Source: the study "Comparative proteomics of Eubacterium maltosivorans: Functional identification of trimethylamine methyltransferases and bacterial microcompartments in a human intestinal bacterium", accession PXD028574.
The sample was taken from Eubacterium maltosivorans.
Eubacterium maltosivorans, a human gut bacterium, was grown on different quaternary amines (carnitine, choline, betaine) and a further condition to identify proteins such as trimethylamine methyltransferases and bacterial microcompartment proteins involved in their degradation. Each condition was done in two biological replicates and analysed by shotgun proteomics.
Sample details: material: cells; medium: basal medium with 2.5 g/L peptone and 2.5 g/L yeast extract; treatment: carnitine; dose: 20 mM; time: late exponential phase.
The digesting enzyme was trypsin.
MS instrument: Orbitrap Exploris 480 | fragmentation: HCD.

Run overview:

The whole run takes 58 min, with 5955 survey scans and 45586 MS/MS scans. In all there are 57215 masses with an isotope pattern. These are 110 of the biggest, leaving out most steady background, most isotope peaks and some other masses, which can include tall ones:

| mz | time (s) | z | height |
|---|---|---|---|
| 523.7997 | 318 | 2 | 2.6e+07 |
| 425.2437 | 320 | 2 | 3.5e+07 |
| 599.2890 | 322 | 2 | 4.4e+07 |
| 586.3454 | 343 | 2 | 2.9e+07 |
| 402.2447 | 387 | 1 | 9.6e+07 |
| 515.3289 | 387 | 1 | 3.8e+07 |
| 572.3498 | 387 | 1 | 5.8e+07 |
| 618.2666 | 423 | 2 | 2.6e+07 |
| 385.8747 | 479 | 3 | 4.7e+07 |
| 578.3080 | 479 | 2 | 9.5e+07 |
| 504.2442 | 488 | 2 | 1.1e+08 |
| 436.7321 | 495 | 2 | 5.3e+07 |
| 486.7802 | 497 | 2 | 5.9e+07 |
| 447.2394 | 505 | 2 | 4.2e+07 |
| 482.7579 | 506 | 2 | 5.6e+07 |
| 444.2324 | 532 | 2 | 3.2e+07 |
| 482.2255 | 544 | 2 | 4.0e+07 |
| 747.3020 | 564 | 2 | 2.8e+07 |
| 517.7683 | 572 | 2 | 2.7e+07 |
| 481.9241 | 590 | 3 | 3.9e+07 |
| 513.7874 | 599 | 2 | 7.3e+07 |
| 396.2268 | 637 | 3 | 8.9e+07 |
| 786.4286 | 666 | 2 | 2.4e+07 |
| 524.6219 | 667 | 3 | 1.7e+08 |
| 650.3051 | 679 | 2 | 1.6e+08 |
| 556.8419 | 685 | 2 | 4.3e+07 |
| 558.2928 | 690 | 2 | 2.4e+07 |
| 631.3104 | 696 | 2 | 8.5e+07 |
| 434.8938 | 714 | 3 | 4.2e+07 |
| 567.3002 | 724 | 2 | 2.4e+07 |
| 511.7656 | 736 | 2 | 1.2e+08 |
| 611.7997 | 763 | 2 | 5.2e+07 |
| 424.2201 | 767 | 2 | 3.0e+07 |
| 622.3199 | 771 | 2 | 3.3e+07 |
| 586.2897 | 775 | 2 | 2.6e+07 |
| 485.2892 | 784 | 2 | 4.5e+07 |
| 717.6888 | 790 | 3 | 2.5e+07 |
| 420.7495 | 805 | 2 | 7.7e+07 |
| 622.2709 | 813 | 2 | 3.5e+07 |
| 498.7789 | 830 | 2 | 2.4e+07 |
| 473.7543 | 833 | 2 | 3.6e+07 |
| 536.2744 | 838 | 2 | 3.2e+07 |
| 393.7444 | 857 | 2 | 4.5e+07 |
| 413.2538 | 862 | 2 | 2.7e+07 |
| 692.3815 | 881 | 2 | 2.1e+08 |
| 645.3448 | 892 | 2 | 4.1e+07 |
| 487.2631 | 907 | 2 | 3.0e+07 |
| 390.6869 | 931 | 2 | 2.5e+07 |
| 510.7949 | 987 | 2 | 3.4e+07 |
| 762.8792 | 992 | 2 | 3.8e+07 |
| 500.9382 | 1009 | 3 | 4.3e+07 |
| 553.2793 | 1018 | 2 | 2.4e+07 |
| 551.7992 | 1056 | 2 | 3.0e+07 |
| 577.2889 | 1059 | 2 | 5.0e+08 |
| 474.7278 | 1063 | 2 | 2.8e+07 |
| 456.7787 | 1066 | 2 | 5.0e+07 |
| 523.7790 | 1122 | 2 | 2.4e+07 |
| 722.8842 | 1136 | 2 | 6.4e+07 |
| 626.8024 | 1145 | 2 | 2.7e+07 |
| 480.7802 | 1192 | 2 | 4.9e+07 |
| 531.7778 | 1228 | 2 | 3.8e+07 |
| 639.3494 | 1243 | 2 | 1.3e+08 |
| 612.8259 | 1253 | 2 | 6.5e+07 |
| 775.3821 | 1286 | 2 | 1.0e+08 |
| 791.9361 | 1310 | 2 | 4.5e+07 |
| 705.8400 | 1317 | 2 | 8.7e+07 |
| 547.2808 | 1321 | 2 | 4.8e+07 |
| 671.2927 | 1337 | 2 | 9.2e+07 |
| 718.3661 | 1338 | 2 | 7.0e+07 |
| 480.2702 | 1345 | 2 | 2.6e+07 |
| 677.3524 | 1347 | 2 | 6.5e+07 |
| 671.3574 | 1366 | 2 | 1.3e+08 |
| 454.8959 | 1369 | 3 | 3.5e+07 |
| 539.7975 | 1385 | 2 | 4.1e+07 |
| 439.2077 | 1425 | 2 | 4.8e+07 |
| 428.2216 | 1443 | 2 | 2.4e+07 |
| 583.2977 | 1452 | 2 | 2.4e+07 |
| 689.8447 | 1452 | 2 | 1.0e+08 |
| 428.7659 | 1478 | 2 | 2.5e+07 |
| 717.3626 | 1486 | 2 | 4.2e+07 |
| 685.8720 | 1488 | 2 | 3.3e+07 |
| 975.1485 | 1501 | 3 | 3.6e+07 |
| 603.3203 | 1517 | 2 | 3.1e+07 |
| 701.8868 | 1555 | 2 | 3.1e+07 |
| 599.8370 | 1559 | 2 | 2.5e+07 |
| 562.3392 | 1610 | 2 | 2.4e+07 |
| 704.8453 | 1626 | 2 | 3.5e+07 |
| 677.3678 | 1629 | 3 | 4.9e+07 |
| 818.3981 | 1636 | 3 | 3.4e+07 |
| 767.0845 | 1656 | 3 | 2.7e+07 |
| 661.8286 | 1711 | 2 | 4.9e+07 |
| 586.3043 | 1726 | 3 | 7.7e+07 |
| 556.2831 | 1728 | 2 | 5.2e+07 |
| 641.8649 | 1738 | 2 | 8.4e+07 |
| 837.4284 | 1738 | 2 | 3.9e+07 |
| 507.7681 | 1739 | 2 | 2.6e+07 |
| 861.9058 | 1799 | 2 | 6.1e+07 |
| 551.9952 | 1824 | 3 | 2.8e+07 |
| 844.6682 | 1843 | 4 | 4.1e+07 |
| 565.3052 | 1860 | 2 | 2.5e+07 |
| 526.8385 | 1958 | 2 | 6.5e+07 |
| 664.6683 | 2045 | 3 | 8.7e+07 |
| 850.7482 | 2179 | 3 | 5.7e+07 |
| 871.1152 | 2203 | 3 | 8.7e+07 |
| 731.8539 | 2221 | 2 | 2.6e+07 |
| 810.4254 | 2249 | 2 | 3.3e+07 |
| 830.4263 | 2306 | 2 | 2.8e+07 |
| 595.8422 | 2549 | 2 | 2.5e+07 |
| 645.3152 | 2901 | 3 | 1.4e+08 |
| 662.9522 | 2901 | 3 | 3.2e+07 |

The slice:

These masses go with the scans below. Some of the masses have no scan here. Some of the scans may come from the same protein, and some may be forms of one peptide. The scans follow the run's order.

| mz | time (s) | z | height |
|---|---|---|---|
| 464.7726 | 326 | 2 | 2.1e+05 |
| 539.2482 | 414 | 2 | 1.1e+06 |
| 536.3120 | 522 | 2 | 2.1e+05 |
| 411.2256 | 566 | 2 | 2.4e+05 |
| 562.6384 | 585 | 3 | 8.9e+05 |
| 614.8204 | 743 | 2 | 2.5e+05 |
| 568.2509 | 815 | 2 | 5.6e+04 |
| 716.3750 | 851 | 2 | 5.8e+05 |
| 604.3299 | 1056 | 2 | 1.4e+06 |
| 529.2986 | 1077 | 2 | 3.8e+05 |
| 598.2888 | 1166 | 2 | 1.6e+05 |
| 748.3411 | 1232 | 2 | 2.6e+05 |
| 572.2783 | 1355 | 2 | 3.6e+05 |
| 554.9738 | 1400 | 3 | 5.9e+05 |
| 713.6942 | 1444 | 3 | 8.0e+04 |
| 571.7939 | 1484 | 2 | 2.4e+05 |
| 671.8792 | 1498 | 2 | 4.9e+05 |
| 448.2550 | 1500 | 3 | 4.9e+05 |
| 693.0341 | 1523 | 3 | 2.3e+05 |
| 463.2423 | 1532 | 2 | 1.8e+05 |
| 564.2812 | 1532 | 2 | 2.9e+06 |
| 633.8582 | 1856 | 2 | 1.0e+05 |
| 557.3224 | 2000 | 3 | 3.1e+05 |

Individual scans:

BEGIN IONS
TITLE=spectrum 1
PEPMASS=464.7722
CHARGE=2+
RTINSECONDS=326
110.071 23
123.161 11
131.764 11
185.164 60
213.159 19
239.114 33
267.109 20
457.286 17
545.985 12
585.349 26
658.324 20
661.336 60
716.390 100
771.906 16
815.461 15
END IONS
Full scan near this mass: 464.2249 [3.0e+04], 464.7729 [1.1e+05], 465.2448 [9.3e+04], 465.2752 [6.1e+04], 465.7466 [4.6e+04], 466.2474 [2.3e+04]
Ions assigned:
716.390: y(6)
185.164: a(2)
585.349: y(5)
213.159: b(2)
457.286: y(4)
815.461: y(7)
Top candidate: IVMQGRPK (99%)
Protein: Energy-coupling factor transporter ATPase (CPZ25_010350, A0A4P9CD29)

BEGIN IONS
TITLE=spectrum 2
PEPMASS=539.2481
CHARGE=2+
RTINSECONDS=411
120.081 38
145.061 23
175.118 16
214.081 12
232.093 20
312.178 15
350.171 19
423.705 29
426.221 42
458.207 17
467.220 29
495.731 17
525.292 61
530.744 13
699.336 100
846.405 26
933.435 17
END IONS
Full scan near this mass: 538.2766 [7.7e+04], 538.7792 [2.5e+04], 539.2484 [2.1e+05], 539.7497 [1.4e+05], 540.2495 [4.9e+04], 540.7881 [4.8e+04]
Ions assigned:
699.336: y(5)
525.292: y(4)
426.221: y(3)
120.081: imm F
423.705: y(6)(2+)
467.220: y(7)(2+)
846.405: y(6)
145.061: b(2)
232.093: b(3)
350.171: y(5)(2+)
933.435: y(7)
495.731: y(8)(2+)
175.118: y(1)
312.178: y(2)
214.081: b(3)-H2O
Top candidate: SGSFC(+71.04)VNHR (90%)
Protein: Small ribosomal subunit protein uS2 (rpsB, A0A2A5TA28)

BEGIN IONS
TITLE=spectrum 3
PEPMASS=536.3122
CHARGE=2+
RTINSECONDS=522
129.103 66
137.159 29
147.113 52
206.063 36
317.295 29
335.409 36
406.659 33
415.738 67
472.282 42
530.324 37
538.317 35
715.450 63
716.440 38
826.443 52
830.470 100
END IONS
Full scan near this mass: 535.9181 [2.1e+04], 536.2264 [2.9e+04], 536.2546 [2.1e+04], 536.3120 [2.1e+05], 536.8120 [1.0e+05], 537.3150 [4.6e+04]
Ions assigned:
830.470: y(8)
415.738: y(8)(2+)
129.103: y(1)-H2O
715.450: y(7)
147.113: y(1)
826.443: b(9)
472.282: y(9)(2+)
530.324: y(5)
Top candidate: GALDGKVNAVK (99%)
Protein: Chaperone protein HtpG (htpG, A0A4V1GM31)

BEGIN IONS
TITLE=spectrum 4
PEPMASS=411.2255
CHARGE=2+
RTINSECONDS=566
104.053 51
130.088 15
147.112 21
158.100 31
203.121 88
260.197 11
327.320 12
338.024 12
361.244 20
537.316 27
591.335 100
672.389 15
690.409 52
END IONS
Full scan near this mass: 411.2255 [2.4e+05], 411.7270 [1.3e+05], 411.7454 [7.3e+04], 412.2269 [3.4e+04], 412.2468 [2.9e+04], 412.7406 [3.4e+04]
Ions assigned:
591.335: y(5)
203.121: a(2)
690.409: y(6)
104.053: imm M
147.112: y(1)
361.244: y(3)
130.088: y(1)-NH3
672.389: y(6)-H2O
260.197: y(2)
Top candidate: MVTETLK (95%); alternatively MSEITIK (5%)
More than one peptide fits the precursor and some of the fragments.
Protein: Trimethylamine methyltransferase (CPZ25_005915, A0A2A5T8J3)

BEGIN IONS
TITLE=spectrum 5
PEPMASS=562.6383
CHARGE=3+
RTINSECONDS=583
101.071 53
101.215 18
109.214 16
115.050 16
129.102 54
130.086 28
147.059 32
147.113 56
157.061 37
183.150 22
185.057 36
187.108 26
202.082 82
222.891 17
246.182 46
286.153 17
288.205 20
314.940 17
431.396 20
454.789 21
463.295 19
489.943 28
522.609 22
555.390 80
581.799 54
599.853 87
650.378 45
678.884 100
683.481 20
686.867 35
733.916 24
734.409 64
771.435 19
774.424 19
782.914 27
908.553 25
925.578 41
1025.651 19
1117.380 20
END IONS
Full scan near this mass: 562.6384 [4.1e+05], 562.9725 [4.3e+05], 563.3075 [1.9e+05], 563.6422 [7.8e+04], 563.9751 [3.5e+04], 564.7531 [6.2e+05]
Ions assigned: none made
Top candidate: no reliable match

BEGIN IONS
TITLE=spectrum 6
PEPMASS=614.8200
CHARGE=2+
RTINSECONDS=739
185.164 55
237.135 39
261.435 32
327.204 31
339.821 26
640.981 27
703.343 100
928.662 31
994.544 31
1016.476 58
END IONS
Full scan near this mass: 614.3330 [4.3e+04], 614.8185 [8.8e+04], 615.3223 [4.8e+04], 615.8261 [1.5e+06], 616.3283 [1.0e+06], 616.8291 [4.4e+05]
Ions assigned:
703.343: y(7)
1016.476: y(10)
185.164: a(2)
327.204: b(3)
Top candidate: VLNAQPMGGDVK (90%)
Protein: Chaperone protein HtpG (htpG, A0A4V1GM31)

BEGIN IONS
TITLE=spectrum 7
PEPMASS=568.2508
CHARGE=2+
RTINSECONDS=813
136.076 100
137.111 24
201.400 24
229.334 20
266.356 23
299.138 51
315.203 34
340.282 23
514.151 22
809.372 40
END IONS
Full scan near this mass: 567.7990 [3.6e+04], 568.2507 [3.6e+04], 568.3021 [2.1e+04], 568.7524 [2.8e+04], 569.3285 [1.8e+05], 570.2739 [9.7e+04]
Ions assigned:
136.076: imm Y
299.138: a(2)
809.372: y(7)
315.203: y(3)
Top candidate: YYDYTDPAK (70%)
Protein: Chaperone protein HtpG (htpG, A0A4V1GM31), if the peptide is right

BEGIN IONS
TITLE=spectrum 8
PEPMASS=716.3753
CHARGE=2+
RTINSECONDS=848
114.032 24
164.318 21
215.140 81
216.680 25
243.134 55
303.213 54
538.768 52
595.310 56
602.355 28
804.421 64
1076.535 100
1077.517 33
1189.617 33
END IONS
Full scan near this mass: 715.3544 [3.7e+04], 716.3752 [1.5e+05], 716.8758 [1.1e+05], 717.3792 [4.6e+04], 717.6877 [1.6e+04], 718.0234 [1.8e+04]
Ions assigned:
1076.535: y(10)
215.140: a(2)
804.421: y(7)
595.310: y(11)(2+)
243.134: b(2)
303.213: y(2)
538.768: y(10)(2+)
1189.617: y(11)
602.355: y(5)
Top candidate: EIISNASDAIDKR (90%)
Protein: Chaperone protein HtpG (htpG, A0A4V1GM31)

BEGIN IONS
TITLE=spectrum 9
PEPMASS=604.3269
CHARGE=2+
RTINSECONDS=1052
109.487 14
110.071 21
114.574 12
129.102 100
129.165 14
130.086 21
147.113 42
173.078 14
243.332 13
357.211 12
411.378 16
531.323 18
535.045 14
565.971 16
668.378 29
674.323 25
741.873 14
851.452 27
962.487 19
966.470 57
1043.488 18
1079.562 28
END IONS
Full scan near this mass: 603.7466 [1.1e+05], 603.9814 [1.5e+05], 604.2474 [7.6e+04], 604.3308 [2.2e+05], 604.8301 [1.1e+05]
Ions assigned:
129.102: y(1)-H2O
966.470: y(8)
147.113: y(1)
1079.562: y(9)
851.452: y(7)
130.086: y(1)-NH3
962.487: b(8)
357.211: b(3)
Top candidate: KIDVAC(+71.04)NFVK (70%)
Protein: Small ribosomal subunit protein uS2 (rpsB, A0A2A5TA28), if the peptide is right

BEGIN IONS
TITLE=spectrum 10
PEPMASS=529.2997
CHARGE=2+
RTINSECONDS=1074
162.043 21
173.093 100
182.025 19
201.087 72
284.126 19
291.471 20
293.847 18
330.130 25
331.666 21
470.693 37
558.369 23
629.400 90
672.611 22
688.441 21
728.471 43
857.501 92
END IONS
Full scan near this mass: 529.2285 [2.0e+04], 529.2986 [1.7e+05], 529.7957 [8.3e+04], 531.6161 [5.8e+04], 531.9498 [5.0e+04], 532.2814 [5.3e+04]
Ions assigned:
173.093: a(2)
857.501: y(8)
629.400: y(6)
201.087: b(2)
728.471: y(7)
330.130: b(3)
558.369: y(5)
Top candidate: AEEVAQGLLK (90%)
Protein: Amino acid ABC transporter ATP-binding protein (CPZ25_009655, A0A2A5T8G1)

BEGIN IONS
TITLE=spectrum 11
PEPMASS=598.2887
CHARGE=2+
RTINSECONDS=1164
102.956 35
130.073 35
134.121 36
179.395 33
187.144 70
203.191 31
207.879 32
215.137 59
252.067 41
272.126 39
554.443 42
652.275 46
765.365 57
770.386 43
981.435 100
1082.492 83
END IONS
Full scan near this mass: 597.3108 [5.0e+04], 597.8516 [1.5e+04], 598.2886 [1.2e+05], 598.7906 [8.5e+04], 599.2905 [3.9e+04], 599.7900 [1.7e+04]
Ions assigned:
981.435: y(8)
1082.492: y(9)
187.144: a(2)
215.137: b(2)
765.365: y(6)
652.275: y(5)
Top candidate: ITSELMDMQK (90%)
Protein: Chaperone protein HtpG (htpG, A0A4V1GM31)

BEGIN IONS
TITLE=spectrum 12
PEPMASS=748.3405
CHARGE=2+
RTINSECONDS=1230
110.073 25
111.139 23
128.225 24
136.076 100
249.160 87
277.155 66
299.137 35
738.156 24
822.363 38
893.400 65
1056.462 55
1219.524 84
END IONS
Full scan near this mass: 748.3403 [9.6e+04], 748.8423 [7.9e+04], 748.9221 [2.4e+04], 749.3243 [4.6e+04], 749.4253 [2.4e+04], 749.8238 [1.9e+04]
Ions assigned:
136.076: imm Y
249.160: a(2)
1219.524: y(10)
277.155: b(2)
893.400: y(8)
1056.462: y(9)
822.363: y(7)
Top candidate: YIYYAC(+71.04)GDSIEK (35%)
Protein: Chaperone protein HtpG (htpG, A0A4V1GM31), if the peptide is right

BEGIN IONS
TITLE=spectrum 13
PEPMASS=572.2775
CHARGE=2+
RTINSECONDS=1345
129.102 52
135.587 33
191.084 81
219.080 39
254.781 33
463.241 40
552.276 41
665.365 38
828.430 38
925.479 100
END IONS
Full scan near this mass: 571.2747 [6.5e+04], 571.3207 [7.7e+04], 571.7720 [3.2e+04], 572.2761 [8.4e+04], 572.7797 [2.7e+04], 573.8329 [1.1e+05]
Ions assigned:
925.479: y(7)
191.084: a(2)
552.276: y(4)
463.241: y(7)(2+)
219.080: b(2)
828.430: y(6)
665.365: y(5)
Top candidate: M(+15.99)APYIFTER (99%)
Protein: Small ribosomal subunit protein uS2 (rpsB, A0A2A5TA28)

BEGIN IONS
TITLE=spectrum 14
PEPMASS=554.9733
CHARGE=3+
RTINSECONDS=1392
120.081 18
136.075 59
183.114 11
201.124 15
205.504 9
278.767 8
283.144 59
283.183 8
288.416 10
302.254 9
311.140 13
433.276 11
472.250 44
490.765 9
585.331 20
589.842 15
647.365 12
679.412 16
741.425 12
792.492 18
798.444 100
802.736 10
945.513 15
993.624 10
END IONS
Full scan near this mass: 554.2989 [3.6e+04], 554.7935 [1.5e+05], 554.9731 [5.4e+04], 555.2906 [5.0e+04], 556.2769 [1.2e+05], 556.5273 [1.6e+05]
Ions assigned:
792.492: y(7)
120.081: imm F
679.412: y(6)
201.124: a(2)
589.842: y(11)(2+)
433.276: y(4)
Top candidate: EVAANGESILFVGTKK (90%)
Protein: Small ribosomal subunit protein uS2 (rpsB, A0A2A5TA28)
Another precursor seems to contribute: YFGGVIPAER (2+, m/z 554.79): b(2) 311.140, y(4) 472.250, y(5) 585.331, y(7) 741.425, y(8) 798.444, y(9) 945.513

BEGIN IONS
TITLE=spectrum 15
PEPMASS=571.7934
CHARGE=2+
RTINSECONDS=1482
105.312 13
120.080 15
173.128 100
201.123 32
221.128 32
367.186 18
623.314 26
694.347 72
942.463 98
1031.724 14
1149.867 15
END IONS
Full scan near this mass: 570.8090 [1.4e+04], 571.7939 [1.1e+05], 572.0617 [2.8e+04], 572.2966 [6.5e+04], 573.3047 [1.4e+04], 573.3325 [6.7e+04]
Ions assigned:
173.128: a(2)
942.463: y(8)
694.347: y(6)
201.123: b(2)
623.314: y(5)
120.080: imm F
Top candidate: TVTFAEYVGR (90%)
Protein: Chaperone protein HtpG (htpG, A0A4V1GM31)

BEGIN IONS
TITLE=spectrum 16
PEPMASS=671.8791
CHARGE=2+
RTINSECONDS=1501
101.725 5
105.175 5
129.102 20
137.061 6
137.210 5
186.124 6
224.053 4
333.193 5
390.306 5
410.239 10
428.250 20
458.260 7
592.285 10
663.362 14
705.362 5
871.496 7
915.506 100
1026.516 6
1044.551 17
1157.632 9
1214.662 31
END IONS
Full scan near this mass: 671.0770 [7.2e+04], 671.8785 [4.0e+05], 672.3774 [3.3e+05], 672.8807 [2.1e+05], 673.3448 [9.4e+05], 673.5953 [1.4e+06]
Ions assigned:
915.506: y(8)
1214.662: y(11)
428.250: b(4)
1044.551: y(9)
663.362: prec-NH3(2+)
410.239: b(4)-H2O
592.285: y(5)
1157.632: y(10)
458.260: y(8)(2+)
186.124: b(2)
333.193: y(3)
705.362: y(6)
Top candidate: KGLEPILQMTGR (99%)
Protein: Methylenetetrahydrofolate reductase (CPZ25_011925, A0A4P9C984)

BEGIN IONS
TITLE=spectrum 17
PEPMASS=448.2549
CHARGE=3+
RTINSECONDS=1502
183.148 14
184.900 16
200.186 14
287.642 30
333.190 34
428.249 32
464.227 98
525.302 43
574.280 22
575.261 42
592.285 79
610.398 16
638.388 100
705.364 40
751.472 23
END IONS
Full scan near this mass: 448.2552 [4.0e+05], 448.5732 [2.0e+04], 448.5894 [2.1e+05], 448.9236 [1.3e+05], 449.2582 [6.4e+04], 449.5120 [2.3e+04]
The same neutral mass as scan 16, at another charge and at about the same time. The peaks in common include scan 16's b(4), y(3), y(5) and y(6).
Ions assigned:
638.388: b(6)
464.227: y(4)
592.285: y(5)
525.302: b(5)
575.261: y(5)-NH3
705.364: y(6)
333.190: y(3)
428.249: b(4)
287.642: y(5)-H2O(2+)
751.472: b(7)
574.280: y(5)-H2O
Top candidate: KGLEPILQMTGR (99%)
Protein: Methylenetetrahydrofolate reductase (CPZ25_011925, A0A4P9C984)

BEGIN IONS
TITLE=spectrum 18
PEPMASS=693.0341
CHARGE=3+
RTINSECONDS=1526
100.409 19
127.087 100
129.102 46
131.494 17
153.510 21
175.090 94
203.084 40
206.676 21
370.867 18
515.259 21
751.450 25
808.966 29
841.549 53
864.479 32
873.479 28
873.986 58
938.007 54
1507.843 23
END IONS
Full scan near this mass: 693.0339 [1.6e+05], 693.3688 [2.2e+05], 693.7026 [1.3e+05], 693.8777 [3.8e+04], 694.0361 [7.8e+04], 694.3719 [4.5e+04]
Ions assigned:
175.090: a(2)
938.007: y(16)(2+)
841.549: y(7)
129.102: y(1)-H2O
203.084: b(2)
864.479: y(15)-H2O(2+)
808.966: y(14)(2+)
873.479: y(15)(2+)
751.450: y(13)(2+)
Top candidate: AMEEDGTFELLPKKEVIK (90%)
Protein: Small ribosomal subunit protein uS2 (rpsB, A0A2A5TA28)

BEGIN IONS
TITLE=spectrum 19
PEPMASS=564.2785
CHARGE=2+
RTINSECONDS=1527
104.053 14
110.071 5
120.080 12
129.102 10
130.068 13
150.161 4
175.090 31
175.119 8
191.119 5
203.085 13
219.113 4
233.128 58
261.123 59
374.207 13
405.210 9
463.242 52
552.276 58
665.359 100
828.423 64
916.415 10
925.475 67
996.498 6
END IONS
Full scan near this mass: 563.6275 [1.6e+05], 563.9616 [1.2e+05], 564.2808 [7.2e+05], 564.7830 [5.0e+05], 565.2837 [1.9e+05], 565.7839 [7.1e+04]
Compared with scan 13, the neutral mass is about 16.00 Da lighter. Shared peaks include that scan's y(4), y(5), y(6), y(7) and y(7)(2+). Shifted by that mass: scan 13's b(2) to 203.085.
Ions assigned:
665.359: y(5)
925.475: y(7)
828.423: y(6)
261.123: int. PY
233.128: int. PY-CO
552.276: y(4)
463.242: y(7)(2+)
175.090: a(2)
104.053: imm M
203.085: b(2)
374.207: int. PYI
120.080: imm F
405.210: y(3)
175.119: y(1)
Top candidate: MAPYIFTER (99%)
Protein: Small ribosomal subunit protein uS2 (rpsB, A0A2A5TA28)

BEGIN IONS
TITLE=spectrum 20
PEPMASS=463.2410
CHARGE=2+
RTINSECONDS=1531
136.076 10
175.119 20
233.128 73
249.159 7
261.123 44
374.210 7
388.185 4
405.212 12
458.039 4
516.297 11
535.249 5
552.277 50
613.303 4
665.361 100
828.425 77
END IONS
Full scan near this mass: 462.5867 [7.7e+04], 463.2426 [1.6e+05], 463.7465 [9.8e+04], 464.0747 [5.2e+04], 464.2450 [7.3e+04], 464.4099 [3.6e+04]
Compared with scan 19, the neutral mass is about 202.08 Da lighter. The two peak together, so the shorter may have broken off the longer in the ion source. Recurring here: that scan's y(1), y(3), y(4), y(5) and y(6).
Ions assigned:
665.361: y(5)
828.425: y(6)
233.128: a(2)
552.277: y(4)
261.123: b(2)
175.119: y(1)
405.212: y(3)
136.076: imm Y
374.210: b(3)
535.249: y(4)-NH3
388.185: y(3)-NH3
Top candidate: PYIFTER (99%)
Protein: Small ribosomal subunit protein uS2 (rpsB, A0A2A5TA28)

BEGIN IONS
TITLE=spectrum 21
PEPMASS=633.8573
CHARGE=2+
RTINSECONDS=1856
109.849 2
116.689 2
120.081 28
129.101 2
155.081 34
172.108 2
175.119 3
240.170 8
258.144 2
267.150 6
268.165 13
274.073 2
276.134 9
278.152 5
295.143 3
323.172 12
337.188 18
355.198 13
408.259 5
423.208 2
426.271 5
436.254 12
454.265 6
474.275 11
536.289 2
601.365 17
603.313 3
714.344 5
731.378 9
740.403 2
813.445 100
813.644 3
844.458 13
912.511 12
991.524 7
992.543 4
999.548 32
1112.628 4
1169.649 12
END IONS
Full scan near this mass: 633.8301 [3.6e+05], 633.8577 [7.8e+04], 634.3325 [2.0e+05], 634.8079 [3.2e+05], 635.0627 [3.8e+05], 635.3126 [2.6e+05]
Ions assigned:
813.445: y(7)
155.081: b(2)
999.548: y(9)
337.188: b(4)-H2O
601.365: y(5)
268.165: b(3)
355.198: b(4)
912.511: y(8)
436.254: b(5)-H2O
1169.649: y(11)
240.170: a(3)
454.265: b(5)
426.271: a(5)
1112.628: y(10)
175.119: y(1)
258.144: int. GIS
Top candidate: PGISVPDALIER (99%)
Protein: Methylenetetrahydrofolate reductase (CPZ25_011925, A0A4P9C984)

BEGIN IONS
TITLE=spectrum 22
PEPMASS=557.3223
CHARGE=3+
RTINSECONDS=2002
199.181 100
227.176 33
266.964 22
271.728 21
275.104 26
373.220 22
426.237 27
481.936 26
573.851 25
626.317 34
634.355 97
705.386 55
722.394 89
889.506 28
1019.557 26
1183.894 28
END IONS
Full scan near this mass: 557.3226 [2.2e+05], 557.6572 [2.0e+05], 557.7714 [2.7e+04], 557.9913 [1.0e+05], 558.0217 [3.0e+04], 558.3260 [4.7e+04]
Ions assigned:
199.181: a(2)
634.355: y(5)
722.394: y(13)(2+)
705.386: y(6)
626.317: int. PSQLEA
227.176: b(2)
889.506: y(8)
373.220: int. PFK
Top candidate: LLPSQLEALAPFKDK (90%)
Protein: Rhodanese-like domain-containing protein (CPZ25_010295, A0A4P9C851)

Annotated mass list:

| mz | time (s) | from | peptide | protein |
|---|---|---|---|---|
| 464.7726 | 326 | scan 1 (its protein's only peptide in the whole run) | IVMQGRPK | Energy-coupling factor transporter ATPase (A0A4P9CD29) (rests on one peptide) |
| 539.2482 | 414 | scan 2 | SGSFC(+71.04)VNHR | rpsB |
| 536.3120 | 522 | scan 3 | GALDGKVNAVK | htpG |
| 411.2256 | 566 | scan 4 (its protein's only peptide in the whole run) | MVTETLK | Trimethylamine methyltransferase (A0A2A5T8J3) (rests on one peptide) |
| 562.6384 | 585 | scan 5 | unknown | - |
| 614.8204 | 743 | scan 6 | VLNAQPMGGDVK | htpG |
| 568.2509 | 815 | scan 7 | YYDYTDPAK (uncertain) | htpG, if the peptide is right |
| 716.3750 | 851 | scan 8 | EIISNASDAIDKR | htpG |
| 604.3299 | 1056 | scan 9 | KIDVAC(+71.04)NFVK (uncertain) | rpsB, if the peptide is right |
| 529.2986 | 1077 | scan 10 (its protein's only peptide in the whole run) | AEEVAQGLLK | Amino acid ABC transporter ATP-binding protein (A0A2A5T8G1) (rests on one peptide) |
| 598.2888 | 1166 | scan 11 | ITSELMDMQK | htpG |
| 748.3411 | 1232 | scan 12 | YIYYAC(+71.04)GDSIEK (only a guess) | htpG, if the peptide is right |
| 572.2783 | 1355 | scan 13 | M(+15.99)APYIFTER | rpsB |
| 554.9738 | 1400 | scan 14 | EVAANGESILFVGTKK | rpsB |
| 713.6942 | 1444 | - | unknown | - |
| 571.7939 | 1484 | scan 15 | TVTFAEYVGR | htpG |
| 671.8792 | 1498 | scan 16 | KGLEPILQMTGR | Methylenetetrahydrofolate reductase (A0A4P9C984) |
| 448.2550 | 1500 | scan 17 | KGLEPILQMTGR | Methylenetetrahydrofolate reductase (A0A4P9C984) |
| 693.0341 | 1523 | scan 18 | AMEEDGTFELLPKKEVIK | rpsB |
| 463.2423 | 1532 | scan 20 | PYIFTER | rpsB |
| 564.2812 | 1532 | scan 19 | MAPYIFTER | rpsB |
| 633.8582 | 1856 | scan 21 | PGISVPDALIER | Methylenetetrahydrofolate reductase (A0A4P9C984) |
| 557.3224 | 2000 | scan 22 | LLPSQLEALAPFKDK | Rhodanese-like domain-containing protein (A0A4P9C851) |

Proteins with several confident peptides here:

- Scans 2, 13, 14, 18, 19 and 20: 5 peptides of Small ribosomal subunit protein uS2 (rpsB, A0A2A5TA28). These scans cover residues 27-35, 59-74, 87-95 and 119-136 of its 259 residues. Scan 9 may belong here too.
- Scans 3, 6, 8, 11 and 15: 5 peptides of Chaperone protein HtpG (htpG, A0A4V1GM31). These scans cover residues 31-43, 370-379, 425-434, 528-538 and 562-573 of its 636 residues. Scans 7 and 12 may belong here too.
- Scans 16, 17 and 21: 2 peptides of Methylenetetrahydrofolate reductase (CPZ25_011925, A0A4P9C984). These scans cover residues 73-84 and 234-245 of its 296 residues.